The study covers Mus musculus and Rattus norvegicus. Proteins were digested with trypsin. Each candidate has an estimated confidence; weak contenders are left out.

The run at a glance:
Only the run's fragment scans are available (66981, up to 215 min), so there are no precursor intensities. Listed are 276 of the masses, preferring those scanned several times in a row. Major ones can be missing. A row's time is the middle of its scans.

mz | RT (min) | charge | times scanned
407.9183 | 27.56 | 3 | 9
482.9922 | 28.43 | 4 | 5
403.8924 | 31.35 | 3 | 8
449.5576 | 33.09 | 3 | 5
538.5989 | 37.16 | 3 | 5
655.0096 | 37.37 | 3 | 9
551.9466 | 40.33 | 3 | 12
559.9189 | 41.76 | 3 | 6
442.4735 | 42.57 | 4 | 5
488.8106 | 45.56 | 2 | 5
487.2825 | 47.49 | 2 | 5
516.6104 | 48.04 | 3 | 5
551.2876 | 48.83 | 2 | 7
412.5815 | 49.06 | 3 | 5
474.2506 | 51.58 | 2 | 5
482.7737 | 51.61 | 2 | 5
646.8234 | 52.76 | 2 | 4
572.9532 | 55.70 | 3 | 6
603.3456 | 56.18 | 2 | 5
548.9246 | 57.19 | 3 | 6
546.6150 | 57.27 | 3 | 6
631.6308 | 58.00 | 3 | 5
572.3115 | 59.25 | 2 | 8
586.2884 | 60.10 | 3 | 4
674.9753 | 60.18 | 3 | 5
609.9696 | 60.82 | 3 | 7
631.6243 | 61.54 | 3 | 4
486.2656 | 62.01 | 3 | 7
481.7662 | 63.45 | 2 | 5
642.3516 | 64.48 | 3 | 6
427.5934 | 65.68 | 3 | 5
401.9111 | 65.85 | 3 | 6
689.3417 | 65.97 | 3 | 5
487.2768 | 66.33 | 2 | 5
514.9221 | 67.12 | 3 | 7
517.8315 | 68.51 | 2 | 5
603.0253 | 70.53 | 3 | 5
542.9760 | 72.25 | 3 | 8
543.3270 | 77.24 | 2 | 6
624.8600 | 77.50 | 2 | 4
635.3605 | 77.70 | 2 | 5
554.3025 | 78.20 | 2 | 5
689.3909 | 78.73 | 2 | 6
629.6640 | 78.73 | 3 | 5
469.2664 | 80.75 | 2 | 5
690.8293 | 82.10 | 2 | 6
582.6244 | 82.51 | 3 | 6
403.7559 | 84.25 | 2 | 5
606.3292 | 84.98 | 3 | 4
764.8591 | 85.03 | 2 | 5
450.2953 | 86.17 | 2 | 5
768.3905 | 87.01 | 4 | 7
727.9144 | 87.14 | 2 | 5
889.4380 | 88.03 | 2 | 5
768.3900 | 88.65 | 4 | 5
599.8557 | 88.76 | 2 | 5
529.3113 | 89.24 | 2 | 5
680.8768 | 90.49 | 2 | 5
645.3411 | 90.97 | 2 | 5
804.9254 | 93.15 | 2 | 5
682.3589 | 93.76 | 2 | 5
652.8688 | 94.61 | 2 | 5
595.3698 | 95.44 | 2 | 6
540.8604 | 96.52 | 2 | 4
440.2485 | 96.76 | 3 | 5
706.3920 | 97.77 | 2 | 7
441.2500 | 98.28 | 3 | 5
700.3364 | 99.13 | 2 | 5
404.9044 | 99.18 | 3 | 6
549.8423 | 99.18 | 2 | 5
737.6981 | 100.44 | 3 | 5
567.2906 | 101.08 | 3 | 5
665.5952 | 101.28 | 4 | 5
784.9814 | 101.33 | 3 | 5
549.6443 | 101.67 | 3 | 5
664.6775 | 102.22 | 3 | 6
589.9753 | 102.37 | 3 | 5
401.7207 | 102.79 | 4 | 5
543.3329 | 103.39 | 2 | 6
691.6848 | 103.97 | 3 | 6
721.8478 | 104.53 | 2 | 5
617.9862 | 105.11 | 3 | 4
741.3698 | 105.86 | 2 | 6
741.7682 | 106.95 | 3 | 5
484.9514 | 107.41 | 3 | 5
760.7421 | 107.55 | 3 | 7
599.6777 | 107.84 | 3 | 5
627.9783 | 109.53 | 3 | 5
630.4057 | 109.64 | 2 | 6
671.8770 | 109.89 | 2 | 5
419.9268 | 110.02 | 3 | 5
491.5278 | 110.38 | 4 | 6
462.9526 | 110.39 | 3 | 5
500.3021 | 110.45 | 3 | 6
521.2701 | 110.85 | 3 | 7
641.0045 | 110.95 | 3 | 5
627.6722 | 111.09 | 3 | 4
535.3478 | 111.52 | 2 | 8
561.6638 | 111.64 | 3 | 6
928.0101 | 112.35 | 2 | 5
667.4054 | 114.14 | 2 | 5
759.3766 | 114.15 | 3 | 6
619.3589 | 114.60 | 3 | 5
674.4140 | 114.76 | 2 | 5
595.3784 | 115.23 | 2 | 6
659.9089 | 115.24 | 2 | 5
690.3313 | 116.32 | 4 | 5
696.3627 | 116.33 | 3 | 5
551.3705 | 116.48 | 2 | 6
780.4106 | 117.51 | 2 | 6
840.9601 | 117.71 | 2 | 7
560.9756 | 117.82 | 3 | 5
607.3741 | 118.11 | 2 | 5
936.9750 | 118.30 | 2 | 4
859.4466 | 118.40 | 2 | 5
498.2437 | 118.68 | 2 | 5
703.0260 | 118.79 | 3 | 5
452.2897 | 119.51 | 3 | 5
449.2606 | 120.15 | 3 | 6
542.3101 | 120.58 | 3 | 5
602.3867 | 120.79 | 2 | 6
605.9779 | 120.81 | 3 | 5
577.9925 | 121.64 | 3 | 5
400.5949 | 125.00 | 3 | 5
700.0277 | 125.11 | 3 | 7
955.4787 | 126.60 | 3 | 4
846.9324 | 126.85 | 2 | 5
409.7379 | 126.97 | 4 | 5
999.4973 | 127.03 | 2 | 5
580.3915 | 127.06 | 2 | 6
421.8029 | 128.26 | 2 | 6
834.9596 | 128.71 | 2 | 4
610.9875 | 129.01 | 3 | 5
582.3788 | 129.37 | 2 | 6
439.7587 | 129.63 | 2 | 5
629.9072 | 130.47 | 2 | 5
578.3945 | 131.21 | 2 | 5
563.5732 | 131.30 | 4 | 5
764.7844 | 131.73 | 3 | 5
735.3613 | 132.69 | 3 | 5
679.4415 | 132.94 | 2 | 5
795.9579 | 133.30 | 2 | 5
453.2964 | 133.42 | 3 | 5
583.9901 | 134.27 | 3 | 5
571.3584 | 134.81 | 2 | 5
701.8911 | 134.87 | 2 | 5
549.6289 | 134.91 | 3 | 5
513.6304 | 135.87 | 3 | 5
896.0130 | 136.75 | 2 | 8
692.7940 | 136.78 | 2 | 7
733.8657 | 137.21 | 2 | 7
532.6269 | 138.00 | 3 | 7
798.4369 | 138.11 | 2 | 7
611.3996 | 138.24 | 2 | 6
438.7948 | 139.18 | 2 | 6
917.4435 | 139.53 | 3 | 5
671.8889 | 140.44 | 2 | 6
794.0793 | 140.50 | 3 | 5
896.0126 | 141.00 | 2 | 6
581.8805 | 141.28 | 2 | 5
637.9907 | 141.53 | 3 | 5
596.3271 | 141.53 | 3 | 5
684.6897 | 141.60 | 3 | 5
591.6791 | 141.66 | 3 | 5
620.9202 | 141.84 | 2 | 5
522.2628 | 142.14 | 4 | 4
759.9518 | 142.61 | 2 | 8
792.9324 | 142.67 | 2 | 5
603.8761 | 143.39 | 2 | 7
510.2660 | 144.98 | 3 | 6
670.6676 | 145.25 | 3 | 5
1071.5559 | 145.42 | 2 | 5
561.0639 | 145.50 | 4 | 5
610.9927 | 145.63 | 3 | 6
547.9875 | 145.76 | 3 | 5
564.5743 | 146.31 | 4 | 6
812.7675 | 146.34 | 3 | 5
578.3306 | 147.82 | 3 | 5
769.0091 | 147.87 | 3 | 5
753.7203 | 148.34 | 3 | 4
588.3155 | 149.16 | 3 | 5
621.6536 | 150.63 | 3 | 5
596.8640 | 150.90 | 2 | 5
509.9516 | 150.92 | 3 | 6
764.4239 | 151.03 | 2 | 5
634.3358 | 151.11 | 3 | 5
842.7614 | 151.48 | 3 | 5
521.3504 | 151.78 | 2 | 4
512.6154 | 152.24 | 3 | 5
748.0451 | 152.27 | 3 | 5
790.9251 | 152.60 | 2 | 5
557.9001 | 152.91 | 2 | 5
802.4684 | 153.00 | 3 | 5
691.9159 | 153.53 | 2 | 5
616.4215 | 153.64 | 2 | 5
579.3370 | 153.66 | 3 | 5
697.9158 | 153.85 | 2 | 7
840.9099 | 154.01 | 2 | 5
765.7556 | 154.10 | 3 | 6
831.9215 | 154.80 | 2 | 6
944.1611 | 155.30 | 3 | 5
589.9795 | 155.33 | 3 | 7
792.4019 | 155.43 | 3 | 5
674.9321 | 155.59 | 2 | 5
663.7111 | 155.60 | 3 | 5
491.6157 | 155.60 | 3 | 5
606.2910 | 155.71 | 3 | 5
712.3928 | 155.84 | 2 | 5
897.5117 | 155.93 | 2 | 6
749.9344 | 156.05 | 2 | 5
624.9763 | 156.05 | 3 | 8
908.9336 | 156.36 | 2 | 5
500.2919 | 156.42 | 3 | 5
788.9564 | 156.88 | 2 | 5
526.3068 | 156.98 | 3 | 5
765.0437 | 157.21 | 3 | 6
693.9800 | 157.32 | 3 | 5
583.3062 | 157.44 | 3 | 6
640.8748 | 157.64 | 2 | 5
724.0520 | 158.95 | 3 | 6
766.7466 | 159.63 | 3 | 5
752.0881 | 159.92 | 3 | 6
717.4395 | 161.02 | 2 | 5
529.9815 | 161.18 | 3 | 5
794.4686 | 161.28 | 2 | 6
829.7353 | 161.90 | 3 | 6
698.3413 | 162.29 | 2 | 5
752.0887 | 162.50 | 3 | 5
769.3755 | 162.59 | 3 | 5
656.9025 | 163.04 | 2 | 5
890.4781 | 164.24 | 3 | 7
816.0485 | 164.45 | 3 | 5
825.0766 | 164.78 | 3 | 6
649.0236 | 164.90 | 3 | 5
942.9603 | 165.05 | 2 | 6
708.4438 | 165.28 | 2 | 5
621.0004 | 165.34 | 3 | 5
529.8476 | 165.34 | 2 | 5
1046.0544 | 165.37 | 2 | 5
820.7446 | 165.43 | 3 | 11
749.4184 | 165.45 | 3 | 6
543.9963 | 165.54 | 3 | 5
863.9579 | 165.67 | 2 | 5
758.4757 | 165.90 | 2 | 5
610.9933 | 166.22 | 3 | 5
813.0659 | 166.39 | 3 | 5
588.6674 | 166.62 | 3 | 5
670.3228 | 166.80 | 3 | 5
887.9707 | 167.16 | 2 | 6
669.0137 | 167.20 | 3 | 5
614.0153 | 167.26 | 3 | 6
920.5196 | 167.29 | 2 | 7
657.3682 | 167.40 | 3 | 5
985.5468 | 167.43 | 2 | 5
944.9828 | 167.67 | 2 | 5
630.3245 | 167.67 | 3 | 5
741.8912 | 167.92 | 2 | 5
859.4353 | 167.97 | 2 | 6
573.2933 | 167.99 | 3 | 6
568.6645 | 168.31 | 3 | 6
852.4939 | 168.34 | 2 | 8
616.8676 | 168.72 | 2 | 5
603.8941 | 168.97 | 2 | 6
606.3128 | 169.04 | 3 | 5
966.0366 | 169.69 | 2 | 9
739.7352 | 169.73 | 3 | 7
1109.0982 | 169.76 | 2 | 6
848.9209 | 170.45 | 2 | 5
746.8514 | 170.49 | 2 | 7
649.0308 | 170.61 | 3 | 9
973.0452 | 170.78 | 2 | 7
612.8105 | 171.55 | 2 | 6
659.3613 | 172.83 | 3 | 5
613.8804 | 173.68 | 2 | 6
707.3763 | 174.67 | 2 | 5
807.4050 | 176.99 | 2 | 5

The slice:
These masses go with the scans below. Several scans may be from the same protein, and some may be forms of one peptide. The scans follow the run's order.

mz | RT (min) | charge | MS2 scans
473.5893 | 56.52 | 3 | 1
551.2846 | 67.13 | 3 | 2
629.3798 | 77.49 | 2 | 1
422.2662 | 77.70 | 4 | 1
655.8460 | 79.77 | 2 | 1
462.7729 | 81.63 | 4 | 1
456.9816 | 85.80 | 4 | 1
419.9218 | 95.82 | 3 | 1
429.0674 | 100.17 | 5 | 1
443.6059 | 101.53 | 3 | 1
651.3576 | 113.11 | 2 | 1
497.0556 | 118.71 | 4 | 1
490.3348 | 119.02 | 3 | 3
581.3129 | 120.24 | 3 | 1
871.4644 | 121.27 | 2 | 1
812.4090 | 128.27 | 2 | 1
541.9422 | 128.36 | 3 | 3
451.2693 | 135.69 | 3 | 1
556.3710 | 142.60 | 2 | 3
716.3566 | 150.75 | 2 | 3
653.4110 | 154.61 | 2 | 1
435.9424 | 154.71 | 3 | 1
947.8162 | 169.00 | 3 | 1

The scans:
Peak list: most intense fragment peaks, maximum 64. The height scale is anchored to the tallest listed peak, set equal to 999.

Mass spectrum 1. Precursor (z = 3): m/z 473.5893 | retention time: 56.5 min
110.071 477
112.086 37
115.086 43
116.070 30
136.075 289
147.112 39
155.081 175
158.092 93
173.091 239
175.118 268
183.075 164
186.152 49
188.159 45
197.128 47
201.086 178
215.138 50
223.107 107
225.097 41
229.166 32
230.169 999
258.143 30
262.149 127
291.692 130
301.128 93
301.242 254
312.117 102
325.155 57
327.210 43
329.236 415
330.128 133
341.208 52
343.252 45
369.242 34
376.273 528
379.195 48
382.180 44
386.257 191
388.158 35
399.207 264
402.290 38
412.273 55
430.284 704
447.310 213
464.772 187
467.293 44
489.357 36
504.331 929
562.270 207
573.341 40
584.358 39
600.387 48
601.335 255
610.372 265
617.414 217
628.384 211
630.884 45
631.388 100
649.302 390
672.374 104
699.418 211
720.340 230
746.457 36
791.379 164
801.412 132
Potential peptides:
- (tmt)-VTPTAASYHSR (0.99)
Fragment assignments: y1 175.118, y2 262.149, y3 399.207, y4 562.270, y5 649.302, y5++ 325.155, y6 720.340, y7 791.379, b1 329.236, b2 430.284, b4 628.384, b5 699.418, y1-NH3 158.092, y3-NH3 382.180, b2-H2O 412.273, b4-H2O 610.372, a1 301.242, a2 402.290, a4 600.387, int(TA-H2O) 155.081, int(TA) 173.091, int(HS) 225.097, int(YH) 301.128, int(SYH) 388.158, imm. H 110.071, imm. R-NH3 112.086, imm. Y 136.075, tag ion 230.169

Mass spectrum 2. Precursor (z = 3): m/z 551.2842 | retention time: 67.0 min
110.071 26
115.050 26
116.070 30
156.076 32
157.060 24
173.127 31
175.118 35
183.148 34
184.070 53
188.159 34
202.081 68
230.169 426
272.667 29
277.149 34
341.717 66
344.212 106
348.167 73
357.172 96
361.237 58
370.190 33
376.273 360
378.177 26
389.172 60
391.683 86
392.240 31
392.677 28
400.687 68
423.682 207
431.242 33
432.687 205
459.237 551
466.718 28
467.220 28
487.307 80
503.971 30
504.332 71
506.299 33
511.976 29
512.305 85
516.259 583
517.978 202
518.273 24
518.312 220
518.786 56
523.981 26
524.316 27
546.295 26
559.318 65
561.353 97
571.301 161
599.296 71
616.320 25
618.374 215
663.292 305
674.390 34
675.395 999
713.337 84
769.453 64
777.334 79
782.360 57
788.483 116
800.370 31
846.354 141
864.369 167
Potential peptides:
- (tmt)-GGDGM(ox)NSIGGGQK(tmt) (0.99)
Fragment assignments: y1 376.273, y2 504.332, y3 561.353, y4 618.374, y5 675.395, y6 788.483, b2 344.212, b3 459.237, b4 516.259, b5 663.292, b6 777.334, b7 864.369, y2-NH3 487.307, y3-NH3++ 272.667, b5-CH4SO 599.296, b6-CH4SO 713.337, b7-CH4SO 800.370, b7-H2O 846.354, a3 431.242, int(GG) 115.050, int(NS-H2O) 184.070, int(NS) 202.081, tag ion 230.169

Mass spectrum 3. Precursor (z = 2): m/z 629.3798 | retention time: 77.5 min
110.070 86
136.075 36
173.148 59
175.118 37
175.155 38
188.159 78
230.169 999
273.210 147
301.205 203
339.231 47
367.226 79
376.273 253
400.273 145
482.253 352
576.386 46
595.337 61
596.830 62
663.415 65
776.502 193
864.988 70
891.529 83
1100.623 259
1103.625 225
Potential peptides:
- (tmt)-HDISSIK(tmt) (0.99)
Fragment assignments: y1 376.273, y3 576.386, y4 663.415, y5 776.502, y6 891.529, b1 367.226, b2 482.253, b3 595.337, a1 339.231, imm. H 110.070, tag ion 230.169

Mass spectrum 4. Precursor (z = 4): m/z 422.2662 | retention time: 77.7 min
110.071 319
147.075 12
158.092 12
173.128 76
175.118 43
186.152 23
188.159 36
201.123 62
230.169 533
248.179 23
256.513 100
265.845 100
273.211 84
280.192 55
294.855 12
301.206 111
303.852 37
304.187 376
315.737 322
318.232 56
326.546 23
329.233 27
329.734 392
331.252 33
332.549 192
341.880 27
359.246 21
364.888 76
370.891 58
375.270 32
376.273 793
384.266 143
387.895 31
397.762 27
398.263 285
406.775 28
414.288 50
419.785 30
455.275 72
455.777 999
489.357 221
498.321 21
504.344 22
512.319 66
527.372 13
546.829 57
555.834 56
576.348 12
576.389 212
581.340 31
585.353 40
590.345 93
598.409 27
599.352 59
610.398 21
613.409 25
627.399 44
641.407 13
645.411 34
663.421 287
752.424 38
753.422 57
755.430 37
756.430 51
Compared with scan 3, the neutral mass is about 428.29 Da heavier. The peaks in common include scan 3's y1, y3 and y4.
Potential peptides:
- (tmt)-AK(tmt)HDISSIK(tmt) (0.99)
Fragment assignments: y1 376.273, y2 489.357, y3 576.389, y4 663.421, b1 301.206, b2++ 329.734, b3++ 398.263, b3+++ 265.845, b4++ 455.777, b4+++ 304.187, b5++ 512.319, b5+++ 341.880, b6++ 555.834, b6+++ 370.891, b7++ 599.352, y1-NH3 359.246, y4-H2O 645.411, b6-H2O++ 546.829, b7-H2O++ 590.345, a1 273.211, int(IS-CO) 173.128, int(IS) 201.123, imm. H 110.071, tag ion 230.169

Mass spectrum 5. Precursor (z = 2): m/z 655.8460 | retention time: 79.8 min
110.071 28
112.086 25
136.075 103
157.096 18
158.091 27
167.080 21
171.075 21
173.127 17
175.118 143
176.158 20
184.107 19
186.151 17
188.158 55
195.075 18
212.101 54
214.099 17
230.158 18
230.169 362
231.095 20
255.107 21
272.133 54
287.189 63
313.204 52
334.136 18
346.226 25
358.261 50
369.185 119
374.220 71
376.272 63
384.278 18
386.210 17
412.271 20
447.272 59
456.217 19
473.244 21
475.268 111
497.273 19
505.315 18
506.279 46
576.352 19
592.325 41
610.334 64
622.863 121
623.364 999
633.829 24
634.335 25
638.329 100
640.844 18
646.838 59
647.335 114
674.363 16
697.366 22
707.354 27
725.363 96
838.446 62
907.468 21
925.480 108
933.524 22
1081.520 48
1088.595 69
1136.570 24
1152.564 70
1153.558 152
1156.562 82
Potential peptides:
- (tmt)-GSTYSLSPNR (0.99)
Fragment assignments: y1 175.118, y3 386.210, y4 473.244, b1 287.189, b2 374.220, b3 475.268, b4 638.329, b5 725.363, b6 838.446, b7 925.480, b9 1136.570, y1-NH3 158.091, y2-NH3 272.133, y3-NH3 369.185, y4-NH3 456.217, b5-H2O 707.354, b7-H2O 907.468, a2 346.226, a3 447.272, a4 610.334, a5 697.366, parent-H2O++ 646.838, parent-NH3++ 647.335, imm. R-NH3 112.086, imm. Y 136.075, tag ion 230.169

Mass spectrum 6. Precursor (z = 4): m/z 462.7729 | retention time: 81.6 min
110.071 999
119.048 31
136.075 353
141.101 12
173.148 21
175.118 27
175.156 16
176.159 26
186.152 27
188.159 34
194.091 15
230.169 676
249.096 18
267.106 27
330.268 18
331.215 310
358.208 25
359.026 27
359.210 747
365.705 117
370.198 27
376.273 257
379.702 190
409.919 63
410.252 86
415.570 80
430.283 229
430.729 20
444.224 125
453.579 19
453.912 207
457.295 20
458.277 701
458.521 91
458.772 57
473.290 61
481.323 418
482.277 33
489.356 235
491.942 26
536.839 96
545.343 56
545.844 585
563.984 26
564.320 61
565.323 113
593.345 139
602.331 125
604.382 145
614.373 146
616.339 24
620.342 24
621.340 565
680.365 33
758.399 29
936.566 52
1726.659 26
Potential peptides:
- (tmt)-EVYHEK(tmt)DIK(tmt) (0.99)
Fragment assignments: y1 376.273, y2 489.356, y3 604.382, y4++ 481.323, y5++ 545.844, y6++ 614.373, y6+++ 409.919, b1 359.210, b2 458.277, b3 621.340, b4 758.399, b4++ 379.702, b5++ 444.224, b6+++ 415.570, b7++ 680.365, b7+++ 453.912, y5-H2O++ 536.839, a1 331.215, a2 430.283, a3 593.345, parent-NH3++++ 458.521, int(HE-H2O) 249.096, int(HE) 267.106, int(K(tmt)D) 473.290, int(EK(tmt)D) 602.331, imm. H 110.071, imm. Y 136.075, tag ion 230.169, y6+++ M+1 410.252, parent-NH3++++ M+1 458.772

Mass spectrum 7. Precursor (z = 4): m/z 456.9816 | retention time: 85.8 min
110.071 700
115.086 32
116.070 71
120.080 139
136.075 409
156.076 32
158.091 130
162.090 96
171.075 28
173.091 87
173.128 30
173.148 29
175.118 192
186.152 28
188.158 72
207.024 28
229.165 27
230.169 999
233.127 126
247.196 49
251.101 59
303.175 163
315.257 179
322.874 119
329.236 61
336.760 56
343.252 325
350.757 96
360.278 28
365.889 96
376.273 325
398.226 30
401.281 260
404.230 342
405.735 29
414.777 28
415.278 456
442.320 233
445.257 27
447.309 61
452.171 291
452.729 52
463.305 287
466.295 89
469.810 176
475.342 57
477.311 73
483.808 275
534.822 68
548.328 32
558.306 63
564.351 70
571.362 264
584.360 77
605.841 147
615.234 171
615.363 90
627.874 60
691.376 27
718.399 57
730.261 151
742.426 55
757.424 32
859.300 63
Potential peptides:
- (tmt)-LK(tmt)EHEDYC(mmts)GAR (0.99)
Fragment assignments: y1 175.118, y3 303.175, y4 452.171, y5 615.234, y6 730.261, y7 859.300, b1 343.252, b2++ 350.757, b3++ 415.278, b4++ 483.808, b4+++ 322.874, b5++ 548.328, b5+++ 365.889, b6++ 605.841, b6+++ 404.230, y1-NH3 158.091, a1 315.257, parent-NH3++++ 452.729, int(C(mmts)G) 207.024, imm. H 110.071, imm. Y 136.075, tag ion 230.169

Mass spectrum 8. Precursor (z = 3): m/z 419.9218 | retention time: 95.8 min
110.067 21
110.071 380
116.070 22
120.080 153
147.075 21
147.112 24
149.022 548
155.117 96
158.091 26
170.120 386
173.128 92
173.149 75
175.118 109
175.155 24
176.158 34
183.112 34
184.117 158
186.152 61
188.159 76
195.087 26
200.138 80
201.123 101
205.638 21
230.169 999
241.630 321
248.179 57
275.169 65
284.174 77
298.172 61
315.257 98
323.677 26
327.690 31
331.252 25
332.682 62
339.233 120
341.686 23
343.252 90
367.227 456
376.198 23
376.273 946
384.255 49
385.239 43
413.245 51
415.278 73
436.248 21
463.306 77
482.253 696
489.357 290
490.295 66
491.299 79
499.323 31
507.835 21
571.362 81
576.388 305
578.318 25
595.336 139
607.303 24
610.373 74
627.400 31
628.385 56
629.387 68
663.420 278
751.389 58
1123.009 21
The same neutral mass as scan 3, in a different charge state, but 18 min later. Recurring here: scan 3's b1, b2, b3, y1, y3 and y4.
Potential peptides:
- (tmt)-HDISSIK(tmt) (0.99)
Fragment assignments: y1 376.273, y2 489.357, y3 576.388, y4 663.420, b1 367.227, b1++ 184.117, b2 482.253, b2++ 241.630, b3 595.336, b3++ 298.172, b4++ 341.686, b4-H2O++ 332.682, b5-H2O 751.389, b5-H2O++ 376.198, a1 339.233, int(IS-CO) 173.128, int(IS-H2O) 183.112, int(IS) 201.123, imm. H 110.071, tag ion 230.169

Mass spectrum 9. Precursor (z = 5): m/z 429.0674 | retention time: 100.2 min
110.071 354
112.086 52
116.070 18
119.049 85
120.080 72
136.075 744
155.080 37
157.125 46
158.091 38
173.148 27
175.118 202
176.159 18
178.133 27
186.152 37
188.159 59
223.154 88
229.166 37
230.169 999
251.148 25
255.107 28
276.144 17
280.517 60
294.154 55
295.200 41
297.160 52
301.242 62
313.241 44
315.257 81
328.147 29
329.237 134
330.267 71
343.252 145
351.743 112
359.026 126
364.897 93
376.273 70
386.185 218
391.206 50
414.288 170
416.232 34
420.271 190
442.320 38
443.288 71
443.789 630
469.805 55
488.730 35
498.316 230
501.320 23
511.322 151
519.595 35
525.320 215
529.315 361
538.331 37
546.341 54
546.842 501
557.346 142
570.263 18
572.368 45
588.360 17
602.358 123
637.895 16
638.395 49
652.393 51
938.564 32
Potential peptides:
- (tmt)-LADK(tmt)YPGVHIGK(tmt)R (0.99)
Fragment assignments: y1 175.118, y3++ 295.200, y4++ 351.743, y5++ 420.271, y5+++ 280.517, y6++ 469.805, y7++ 498.316, y8++ 546.842, y8+++ 364.897, b1 343.252, b2 414.288, b3 529.315, b4++ 443.789, b5++ 525.320, b7++ 602.358, y1-NH3 158.091, y3-NH3 572.368, a1 315.257, a3 501.320, int(PG) 155.080, int(HI-CO) 223.154, int(HI) 251.148, int(GVH) 294.154, int(PGVH) 391.206, imm. H 110.071, imm. R-NH3 112.086, imm. Y 136.075, tag ion 230.169

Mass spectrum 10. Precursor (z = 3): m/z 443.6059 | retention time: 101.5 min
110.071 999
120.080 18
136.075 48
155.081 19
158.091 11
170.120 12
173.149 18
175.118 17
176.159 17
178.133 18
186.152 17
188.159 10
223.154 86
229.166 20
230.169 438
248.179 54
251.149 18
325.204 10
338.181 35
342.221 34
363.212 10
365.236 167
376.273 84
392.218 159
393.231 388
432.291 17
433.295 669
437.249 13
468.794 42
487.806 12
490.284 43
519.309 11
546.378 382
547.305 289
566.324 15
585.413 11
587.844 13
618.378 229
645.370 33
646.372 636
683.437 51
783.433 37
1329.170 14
Potential peptides:
- (tmt)-YPGVHIGK(tmt) (0.99)
Fragment assignments: y1 376.273, y2 433.295, y3 546.378, y4 683.437, y4++ 342.221, y7++ 468.794, b1 393.231, b2 490.284, b3 547.305, b4 646.372, b5 783.433, b5++ 392.218, a1 365.236, a3 519.309, a4 618.378, int(PG) 155.081, int(HI-CO) 223.154, int(HI) 251.149, imm. H 110.071, imm. Y 136.075, tag ion 230.169

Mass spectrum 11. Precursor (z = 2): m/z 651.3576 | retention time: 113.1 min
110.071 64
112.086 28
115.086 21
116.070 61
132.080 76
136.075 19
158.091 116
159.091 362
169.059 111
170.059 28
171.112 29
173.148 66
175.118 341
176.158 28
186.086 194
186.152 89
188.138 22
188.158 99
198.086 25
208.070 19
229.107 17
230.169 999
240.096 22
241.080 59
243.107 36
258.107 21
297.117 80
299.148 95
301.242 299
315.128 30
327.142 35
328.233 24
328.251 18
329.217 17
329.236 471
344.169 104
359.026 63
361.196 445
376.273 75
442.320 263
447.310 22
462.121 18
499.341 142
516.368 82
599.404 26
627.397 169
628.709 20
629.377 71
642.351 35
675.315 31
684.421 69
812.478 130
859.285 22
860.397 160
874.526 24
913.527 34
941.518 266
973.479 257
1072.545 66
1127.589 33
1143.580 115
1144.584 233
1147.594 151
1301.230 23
Potential peptides:
- (tmt)-VLGQGQEWR (0.99)
Fragment assignments: y1 175.118, y2 361.196, y5 675.315, y7 860.397, y8 973.479, b1 329.236, b2 442.320, b3 499.341, b4 627.397, b5 684.421, b6 812.478, b7 941.518, b8 1127.589, y1-NH3 158.091, y2-NH3 344.169, a1 301.242, a4 599.404, a7 913.527, parent-H2O++ 642.351, int(LG) 171.112, int(GQ) 186.086, int(QE-H2O) 240.096, int(GQG) 243.107, int(QE) 258.107, int(GQE-H2O) 297.117, int(GQE) 315.128, imm. R-NH3 112.086, imm. W 159.091, tag ion 230.169

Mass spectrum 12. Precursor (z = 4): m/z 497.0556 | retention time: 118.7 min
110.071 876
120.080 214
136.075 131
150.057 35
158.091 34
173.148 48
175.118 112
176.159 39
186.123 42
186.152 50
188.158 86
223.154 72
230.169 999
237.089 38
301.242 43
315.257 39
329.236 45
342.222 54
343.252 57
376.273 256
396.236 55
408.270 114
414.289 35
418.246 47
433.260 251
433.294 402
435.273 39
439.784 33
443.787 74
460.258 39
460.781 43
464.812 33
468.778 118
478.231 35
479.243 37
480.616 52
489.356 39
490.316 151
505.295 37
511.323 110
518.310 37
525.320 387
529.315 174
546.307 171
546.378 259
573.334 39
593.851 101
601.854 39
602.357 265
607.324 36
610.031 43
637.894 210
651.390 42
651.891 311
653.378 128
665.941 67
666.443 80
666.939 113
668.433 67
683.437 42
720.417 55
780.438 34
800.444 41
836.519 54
Relative to scan 9, this peptide measures about 156.11 Da lighter. The peaks in common include that scan's b1, b2, b3, b4++, b5++ and b7++. Shifted by that mass, divided by the ion's charge: that scan's y5++ to 342.222 (y4++ here).
Potential peptides:
- (tmt)-LADK(tmt)YPGVHIGK(tmt) (0.99)
Fragment assignments: y1 376.273, y2 433.294, y3 546.378, y4 683.437, y4++ 342.222, b1 343.252, b2 414.289, b3 529.315, b4++ 443.787, b5++ 525.320, b7++ 602.357, b8++ 651.891, b9++ 720.417, b9+++ 480.616, b10+++ 518.310, b4-NH3++ 435.273, a1 315.257, imm. H 110.071, imm. Y 136.075, tag ion 230.169

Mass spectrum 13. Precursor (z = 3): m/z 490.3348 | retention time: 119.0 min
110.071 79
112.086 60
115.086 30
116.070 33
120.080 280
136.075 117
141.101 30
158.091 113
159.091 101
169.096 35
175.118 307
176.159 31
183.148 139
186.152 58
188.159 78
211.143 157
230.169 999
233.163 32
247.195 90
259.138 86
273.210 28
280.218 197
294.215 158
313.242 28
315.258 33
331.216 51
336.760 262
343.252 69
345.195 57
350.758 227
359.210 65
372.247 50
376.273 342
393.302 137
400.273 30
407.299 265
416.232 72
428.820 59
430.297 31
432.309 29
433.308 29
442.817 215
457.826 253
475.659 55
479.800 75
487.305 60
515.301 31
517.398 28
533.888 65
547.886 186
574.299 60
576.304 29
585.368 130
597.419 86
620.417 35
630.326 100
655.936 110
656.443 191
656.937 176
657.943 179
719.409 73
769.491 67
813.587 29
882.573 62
Potential peptides:
- (tmt)-K(tmt)IIAPLVTR (0.99)
Fragment assignments: y1 175.118, y5 585.368, y7 769.491, y8 882.573, b1++ 294.215, b2++ 350.758, b3 813.587, b3++ 407.299, b4++ 442.817, b6++ 547.886, b7++ 597.419, y1-NH3 158.091, y2-NH3 259.138, imm. R-NH3 112.086, tag ion 230.169

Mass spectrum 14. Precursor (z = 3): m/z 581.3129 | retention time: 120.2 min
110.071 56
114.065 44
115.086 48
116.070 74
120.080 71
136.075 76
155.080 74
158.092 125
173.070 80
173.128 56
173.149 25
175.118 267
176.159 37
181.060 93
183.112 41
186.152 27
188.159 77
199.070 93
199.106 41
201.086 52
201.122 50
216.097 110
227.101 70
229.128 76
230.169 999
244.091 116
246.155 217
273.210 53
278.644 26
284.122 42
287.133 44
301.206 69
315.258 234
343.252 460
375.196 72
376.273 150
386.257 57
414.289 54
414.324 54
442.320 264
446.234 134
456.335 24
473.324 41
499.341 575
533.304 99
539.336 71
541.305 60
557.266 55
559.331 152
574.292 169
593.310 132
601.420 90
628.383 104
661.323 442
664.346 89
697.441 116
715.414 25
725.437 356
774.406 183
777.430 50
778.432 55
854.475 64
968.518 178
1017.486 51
Potential peptides:
- (tmt)-IVGPEENLSQAEAR (0.99)
Fragment assignments: y1 175.118, y2 246.155, y3 375.196, y4 446.234, y5 574.292, y6 661.323, y7 774.406, y9 1017.486, b1 343.252, b2 442.320, b3 499.341, b5 725.437, b6 854.475, b7 968.518, y1-NH3 158.092, y2-NH3 229.128, y5-NH3 557.266, y5-H2O++ 278.644, a1 315.258, a2 414.324, a5 697.441, int(GP) 155.080, int(LS-CO) 173.128, int(LS-H2O) 183.112, int(PE-CO) 199.106, int(AE) 201.086, int(LS) 201.122, int(SQ) 216.097, int(PE) 227.101, int(EN) 244.091, int(GPE) 284.122, int(SQA) 287.133, tag ion 230.169

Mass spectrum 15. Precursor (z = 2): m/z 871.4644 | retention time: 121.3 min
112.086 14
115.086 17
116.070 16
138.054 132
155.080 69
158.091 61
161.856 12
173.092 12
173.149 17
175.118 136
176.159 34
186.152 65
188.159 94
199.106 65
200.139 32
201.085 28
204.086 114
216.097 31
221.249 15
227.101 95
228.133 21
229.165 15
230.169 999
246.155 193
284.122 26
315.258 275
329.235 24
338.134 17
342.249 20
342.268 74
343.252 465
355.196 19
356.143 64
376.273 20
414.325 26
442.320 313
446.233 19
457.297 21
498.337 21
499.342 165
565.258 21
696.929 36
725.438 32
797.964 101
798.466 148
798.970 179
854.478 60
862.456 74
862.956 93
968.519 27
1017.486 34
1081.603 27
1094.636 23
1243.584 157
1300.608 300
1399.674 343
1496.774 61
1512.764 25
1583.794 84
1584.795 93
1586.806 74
Same neutral mass as scan 14, in a different charge state. The peaks in common include that scan's b3, b5, b6, b7, y1, y2, y4 and y9.
Potential peptides:
- (tmt)-IVGPEENLSQAEAR (0.99)
Fragment assignments: y1 175.118, y2 246.155, y4 446.233, y9 1017.486, y11 1243.584, y12 1300.608, y13 1399.674, b1 343.252, b2 442.320, b3 499.342, b5 725.438, b6 854.478, b7 968.519, b8 1081.603, b12 1496.774, y1-NH3 158.091, y10-NH3++ 565.258, a1 315.258, a2 414.325, parent-H2O++ 862.456, parent-NH3++ 862.956, int(GP) 155.080, int(AE-CO) 173.092, int(PE-CO) 199.106, int(NL-CO) 200.139, int(AE) 201.085, int(SQ) 216.097, int(PE) 227.101, int(NL) 228.133, int(GPE) 284.122, int(PEE-H2O) 338.134, int(PEE) 356.143, imm. R-NH3 112.086, tag ion 230.169

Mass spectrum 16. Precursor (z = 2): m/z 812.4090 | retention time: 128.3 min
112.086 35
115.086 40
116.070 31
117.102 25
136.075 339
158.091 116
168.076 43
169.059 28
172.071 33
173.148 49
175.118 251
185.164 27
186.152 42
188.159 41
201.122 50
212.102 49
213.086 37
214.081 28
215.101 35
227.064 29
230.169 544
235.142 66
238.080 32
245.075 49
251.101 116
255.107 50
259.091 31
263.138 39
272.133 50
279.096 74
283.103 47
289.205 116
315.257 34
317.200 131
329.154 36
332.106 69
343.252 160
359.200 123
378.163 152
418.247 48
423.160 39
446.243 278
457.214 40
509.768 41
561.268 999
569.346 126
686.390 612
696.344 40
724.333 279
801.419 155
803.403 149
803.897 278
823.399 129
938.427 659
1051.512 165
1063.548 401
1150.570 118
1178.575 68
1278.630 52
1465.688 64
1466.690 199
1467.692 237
Potential peptides:
- (tmt)-SEDYVDIVQGNR (0.99)
Fragment assignments: y1 175.118, y6 686.390, y7 801.419, y9 1063.548, y10 1178.575, b1 317.200, b2 446.243, b3 561.268, b4 724.333, b5 823.399, b6 938.427, b7 1051.512, b8 1150.570, b9 1278.630, y1-NH3 158.091, y2-NH3 272.133, y3-NH3 329.154, y4-NH3 457.214, a1 289.205, a2 418.247, parent-H2O++ 803.403, parent-NH3++ 803.897, int(GN) 172.071, int(VD) 215.101, int(ED-H2O) 227.064, int(YV-CO) 235.142, int(ED) 245.075, int(DY-CO) 251.101, int(YV) 263.138, int(DY) 279.096, int(DYV) 378.163, imm. R-NH3 112.086, imm. Y 136.075, tag ion 230.169

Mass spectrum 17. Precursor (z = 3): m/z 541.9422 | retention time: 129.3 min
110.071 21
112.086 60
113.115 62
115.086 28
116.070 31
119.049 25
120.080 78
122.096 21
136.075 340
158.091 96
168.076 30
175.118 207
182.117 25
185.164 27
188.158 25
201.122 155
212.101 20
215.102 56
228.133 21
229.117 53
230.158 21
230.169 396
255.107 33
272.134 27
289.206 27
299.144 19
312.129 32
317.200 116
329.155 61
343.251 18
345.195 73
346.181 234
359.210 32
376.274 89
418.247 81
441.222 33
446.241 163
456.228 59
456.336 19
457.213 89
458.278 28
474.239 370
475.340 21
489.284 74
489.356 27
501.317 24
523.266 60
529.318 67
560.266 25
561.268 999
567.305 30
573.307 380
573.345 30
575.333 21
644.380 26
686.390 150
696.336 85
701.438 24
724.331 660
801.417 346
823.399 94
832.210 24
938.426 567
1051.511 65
The same neutral mass as scan 16, in a different charge state. The peaks in common include scan 16's b3, b4, b5, b6, b7, y1, y6 and y7.
Potential peptides:
- (tmt)-SEDYVDIVQGNR (0.99)
Fragment assignments: y1 175.118, y3 346.181, y4 474.239, y5 573.307, y6 686.390, y7 801.417, b1 317.200, b2 446.241, b3 561.268, b4 724.331, b5 823.399, b6 938.426, b7 1051.511, y1-NH3 158.091, y2-NH3 272.134, y3-NH3 329.155, y4-H2O 456.228, y4-NH3 457.213, y9-H2O++ 523.266, a1 289.206, a2 418.247, a4 696.336, int(DI-CO) 201.122, int(VD) 215.102, int(VQ) 228.133, int(DI) 229.117, imm. R-NH3 112.086, imm. Y 136.075, tag ion 230.169

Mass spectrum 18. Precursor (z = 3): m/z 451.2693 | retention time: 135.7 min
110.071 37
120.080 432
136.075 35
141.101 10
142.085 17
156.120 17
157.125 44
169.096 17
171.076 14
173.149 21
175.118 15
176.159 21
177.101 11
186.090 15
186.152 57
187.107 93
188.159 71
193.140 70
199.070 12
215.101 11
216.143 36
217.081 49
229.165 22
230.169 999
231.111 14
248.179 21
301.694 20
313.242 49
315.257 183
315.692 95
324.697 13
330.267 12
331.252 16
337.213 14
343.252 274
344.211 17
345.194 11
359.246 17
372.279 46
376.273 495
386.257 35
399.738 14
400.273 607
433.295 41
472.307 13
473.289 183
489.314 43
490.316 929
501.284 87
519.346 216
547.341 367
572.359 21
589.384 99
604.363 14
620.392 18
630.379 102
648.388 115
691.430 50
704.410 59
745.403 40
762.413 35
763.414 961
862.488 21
Potential peptides:
- (tmt)-LGFTDVNK(tmt) (0.99)
Fragment assignments: y1 376.273, y2 490.316, y3 589.384, y4 704.410, b1 343.252, b2 400.273, b3 547.341, b4 648.388, b5 763.414, b6 862.488, y1-NH3 359.246, y2-H2O 472.307, y2-NH3 473.289, y3-NH3 572.359, b4-H2O 630.379, b5-H2O 745.403, a1 315.257, a2 372.279, a3 519.346, a4 620.392, int(DV-CO) 187.107, int(TD-H2O) 199.070, int(DV) 215.101, int(TD) 217.081, imm. F 120.080, tag ion 230.169

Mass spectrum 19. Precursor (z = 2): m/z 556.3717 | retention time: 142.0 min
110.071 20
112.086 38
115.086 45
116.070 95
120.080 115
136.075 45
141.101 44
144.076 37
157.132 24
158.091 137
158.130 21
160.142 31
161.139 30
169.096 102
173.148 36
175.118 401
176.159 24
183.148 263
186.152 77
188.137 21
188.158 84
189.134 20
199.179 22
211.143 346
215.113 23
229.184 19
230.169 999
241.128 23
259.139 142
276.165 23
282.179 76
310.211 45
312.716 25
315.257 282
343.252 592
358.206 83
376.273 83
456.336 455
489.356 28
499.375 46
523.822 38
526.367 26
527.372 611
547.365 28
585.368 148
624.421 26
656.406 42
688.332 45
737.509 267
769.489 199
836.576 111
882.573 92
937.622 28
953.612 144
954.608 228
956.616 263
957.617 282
Compared with scan 13, the neutral mass is about 357.25 Da lighter. Recurring here: that scan's y1, y5 and y7. Shifted by that mass: that scan's b3 to 456.336 (b2 here).
Potential peptides:
- (tmt)-IIAPLVTR (0.99)
Fragment assignments: y1 175.118, y2 276.165, y5 585.368, y6 656.406, y7 769.489, b1 343.252, b2 456.336, b3 527.372, b4 624.421, b5 737.509, b6 836.576, b7 937.622, y1-NH3 158.091, y2-NH3 259.139, y3-NH3 358.206, a1 315.257, a3 499.375, parent-H2O++ 547.365, int(AP-CO) 141.101, int(AP) 169.096, int(PL-CO) 183.148, int(PL) 211.143, int(IAP) 282.179, int(PLV) 310.211, imm. R-NH3 112.086, tag ion 230.169

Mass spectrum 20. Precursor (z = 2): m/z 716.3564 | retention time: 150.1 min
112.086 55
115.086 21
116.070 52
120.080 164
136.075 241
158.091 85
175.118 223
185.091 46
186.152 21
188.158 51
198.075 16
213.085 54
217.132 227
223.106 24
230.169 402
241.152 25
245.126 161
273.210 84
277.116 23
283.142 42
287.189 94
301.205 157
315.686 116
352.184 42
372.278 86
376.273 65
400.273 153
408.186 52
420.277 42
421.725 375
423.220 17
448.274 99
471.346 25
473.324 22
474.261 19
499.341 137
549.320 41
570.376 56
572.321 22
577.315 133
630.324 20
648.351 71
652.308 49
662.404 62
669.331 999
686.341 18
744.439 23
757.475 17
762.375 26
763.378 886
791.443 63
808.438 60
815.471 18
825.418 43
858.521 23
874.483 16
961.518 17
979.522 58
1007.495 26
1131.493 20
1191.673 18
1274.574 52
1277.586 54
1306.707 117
Potential peptides:
- (tmt)-AFEADPFYSR (0.99)
Fragment assignments: y1 175.118, y5 669.331, b1 301.205, b2 448.274, b3 577.315, b4 648.351, b5 763.378, b7 1007.495, y1-NH3 158.091, y2-NH3 245.126, y3-NH3 408.186, y5-NH3 652.308, a1 273.210, a2 420.277, a3 549.320, int(DP-CO) 185.091, int(DP) 213.085, int(FE) 277.116, imm. R-NH3 112.086, imm. F 120.080, imm. Y 136.075, tag ion 230.169

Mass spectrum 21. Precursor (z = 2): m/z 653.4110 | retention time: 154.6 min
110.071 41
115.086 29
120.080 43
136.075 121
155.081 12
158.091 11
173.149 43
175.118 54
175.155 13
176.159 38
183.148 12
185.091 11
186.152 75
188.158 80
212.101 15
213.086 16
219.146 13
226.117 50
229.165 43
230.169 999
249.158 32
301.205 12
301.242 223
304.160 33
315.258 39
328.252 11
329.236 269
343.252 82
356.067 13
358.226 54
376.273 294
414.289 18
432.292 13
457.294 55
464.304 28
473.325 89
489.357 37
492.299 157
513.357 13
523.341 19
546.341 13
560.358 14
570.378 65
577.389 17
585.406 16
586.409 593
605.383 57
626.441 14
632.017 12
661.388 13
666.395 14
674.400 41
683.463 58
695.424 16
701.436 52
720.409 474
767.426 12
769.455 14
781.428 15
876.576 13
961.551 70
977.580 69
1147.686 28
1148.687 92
Potential peptides:
- (tmt)-VYIDPLK(tmt) (0.99)
Fragment assignments: y1 376.273, y2 489.357, y3 586.409, y4 701.436, y6 977.580, b1 329.236, b2 492.299, b3 605.383, b4 720.409, a1 301.242, a2 464.304, a3 577.389, int(DP-CO) 185.091, int(DP) 213.086, imm. Y 136.075, tag ion 230.169
Likely also present: (tmt)-QVLLYDPQVNSPK(tmt), 3+, precursor 653.71. Ions: b2 457.294, y2 473.325, y3 560.358, b3 570.378, y4 674.400, b4 683.463, b6 961.551

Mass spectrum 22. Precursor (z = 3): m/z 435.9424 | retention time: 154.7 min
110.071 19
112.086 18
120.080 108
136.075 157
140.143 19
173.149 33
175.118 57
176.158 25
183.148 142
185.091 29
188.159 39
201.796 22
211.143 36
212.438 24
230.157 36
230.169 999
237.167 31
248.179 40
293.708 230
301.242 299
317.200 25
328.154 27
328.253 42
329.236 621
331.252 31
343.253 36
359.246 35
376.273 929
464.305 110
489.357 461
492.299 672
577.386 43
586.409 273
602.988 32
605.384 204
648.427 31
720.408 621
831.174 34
The same neutral mass as scan 21, in a different charge state and at about the same time. The peaks in common include scan 21's b1, b2, b3, b4, y1, y2 and y3.
Potential peptides:
- (tmt)-VYIDPLK(tmt) (0.99)
Fragment assignments: y1 376.273, y2 489.357, y3 586.409, y3++ 293.708, b1 329.236, b2 492.299, b3 605.384, b4 720.408, y1-NH3 359.246, a1 301.242, a2 464.305, a3 577.386, int(PL-CO) 183.148, int(PL) 211.143, imm. Y 136.075, tag ion 230.169

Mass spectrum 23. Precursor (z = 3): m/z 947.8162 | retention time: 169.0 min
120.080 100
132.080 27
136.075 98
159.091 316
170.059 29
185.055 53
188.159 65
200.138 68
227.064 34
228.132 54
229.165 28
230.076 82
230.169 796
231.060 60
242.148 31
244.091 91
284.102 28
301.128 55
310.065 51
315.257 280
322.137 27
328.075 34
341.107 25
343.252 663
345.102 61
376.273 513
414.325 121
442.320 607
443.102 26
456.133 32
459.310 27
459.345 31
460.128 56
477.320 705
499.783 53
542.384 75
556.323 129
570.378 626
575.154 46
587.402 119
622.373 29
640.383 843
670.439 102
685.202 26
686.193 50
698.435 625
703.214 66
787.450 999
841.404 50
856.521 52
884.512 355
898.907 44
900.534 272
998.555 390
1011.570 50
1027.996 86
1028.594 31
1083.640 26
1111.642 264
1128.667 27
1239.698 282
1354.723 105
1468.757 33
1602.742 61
Potential peptides:
- (tmt)-LVQQWNLQDNDDDQLFYTK(tmt) (0.99)
Fragment assignments: y1 376.273, y2 477.320, y3 640.383, y4 787.450, y5 900.534, y6 1028.594, y11 1602.742, b1 343.252, b2 442.320, b3 570.378, b4 698.435, b5 884.512, b6 998.555, b7 1111.642, b8 1239.698, b9 1354.723, b10 1468.757, y2-H2O 459.310, y3-H2O 622.373, y6-NH3 1011.570, a1 315.257, a2 414.325, a3 542.384, a4 670.439, a5 856.521, a7 1083.640, int(VQ-CO) 200.138, int(VQ) 228.132, int(DN) 230.076, int(DD) 231.060, int(LQ) 242.148, int(QD) 244.091, int(WN) 301.128, int(DND) 345.102, int(DNDD) 460.128, imm. F 120.080, imm. Y 136.075, imm. W 159.091, tag ion 230.169

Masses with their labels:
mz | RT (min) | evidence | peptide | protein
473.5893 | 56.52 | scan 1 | (tmt)-VTPTAASYHSR | Trafd1
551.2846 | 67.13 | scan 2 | (tmt)-GGDGM(ox)NSIGGGQK(tmt) | Plod2
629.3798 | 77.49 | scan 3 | (tmt)-HDISSIK(tmt) | Plod2
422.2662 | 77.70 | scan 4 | (tmt)-AK(tmt)HDISSIK(tmt) | Plod2
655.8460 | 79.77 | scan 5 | (tmt)-GSTYSLSPNR | Trafd1
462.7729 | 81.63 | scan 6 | (tmt)-EVYHEK(tmt)DIK(tmt) | Plod2
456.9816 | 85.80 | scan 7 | (tmt)-LK(tmt)EHEDYC(mmts)GAR | Trafd1
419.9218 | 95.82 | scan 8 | (tmt)-HDISSIK(tmt) | Plod2
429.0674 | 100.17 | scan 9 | (tmt)-LADK(tmt)YPGVHIGK(tmt)R | Plod2
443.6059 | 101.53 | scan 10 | (tmt)-YPGVHIGK(tmt) | Plod2
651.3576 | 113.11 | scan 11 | (tmt)-VLGQGQEWR | Plod2
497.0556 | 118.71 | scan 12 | (tmt)-LADK(tmt)YPGVHIGK(tmt) | Plod2
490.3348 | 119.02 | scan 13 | (tmt)-K(tmt)IIAPLVTR | Plod2
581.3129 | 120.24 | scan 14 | (tmt)-IVGPEENLSQAEAR | Plod2
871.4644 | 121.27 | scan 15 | (tmt)-IVGPEENLSQAEAR | Plod2
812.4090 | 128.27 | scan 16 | (tmt)-SEDYVDIVQGNR | Plod2
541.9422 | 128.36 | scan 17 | (tmt)-SEDYVDIVQGNR | Plod2
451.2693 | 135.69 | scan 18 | (tmt)-LGFTDVNK(tmt) | Tm9sf4
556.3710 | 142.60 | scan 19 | (tmt)-IIAPLVTR | Plod2
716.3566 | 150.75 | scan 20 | (tmt)-AFEADPFYSR | Trafd1
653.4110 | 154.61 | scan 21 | (tmt)-VYIDPLK(tmt) | Plod2
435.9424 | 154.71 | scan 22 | (tmt)-VYIDPLK(tmt) | Plod2
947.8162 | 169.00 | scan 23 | (tmt)-LVQQWNLQDNDDDQLFYTK(tmt) | Plod2

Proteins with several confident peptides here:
- Scans 1, 5, 7 and 20: 4 peptides of TRAF-type zinc finger domain-containing protein 1 (Trafd1, Q99MM4, Rattus norvegicus). These scans cover residues 102-112, 188-197, 444-453 and 546-556 of its 576 residues.
- Scans 2, 3, 4, 6, 8, 9, 10, 11, 12, 13, 14, 15, 16, 17, 19, 21, 22 and 23: 14 peptides of Procollagen-lysine,2-oxoglutarate 5-dioxygenase 2 (Plod2, Q811A3, Rattus norvegicus). These scans cover residues 68-89, 150-162, 179-204, 336-344, 350-372, 412-420 and 441-452 of its 737 residues.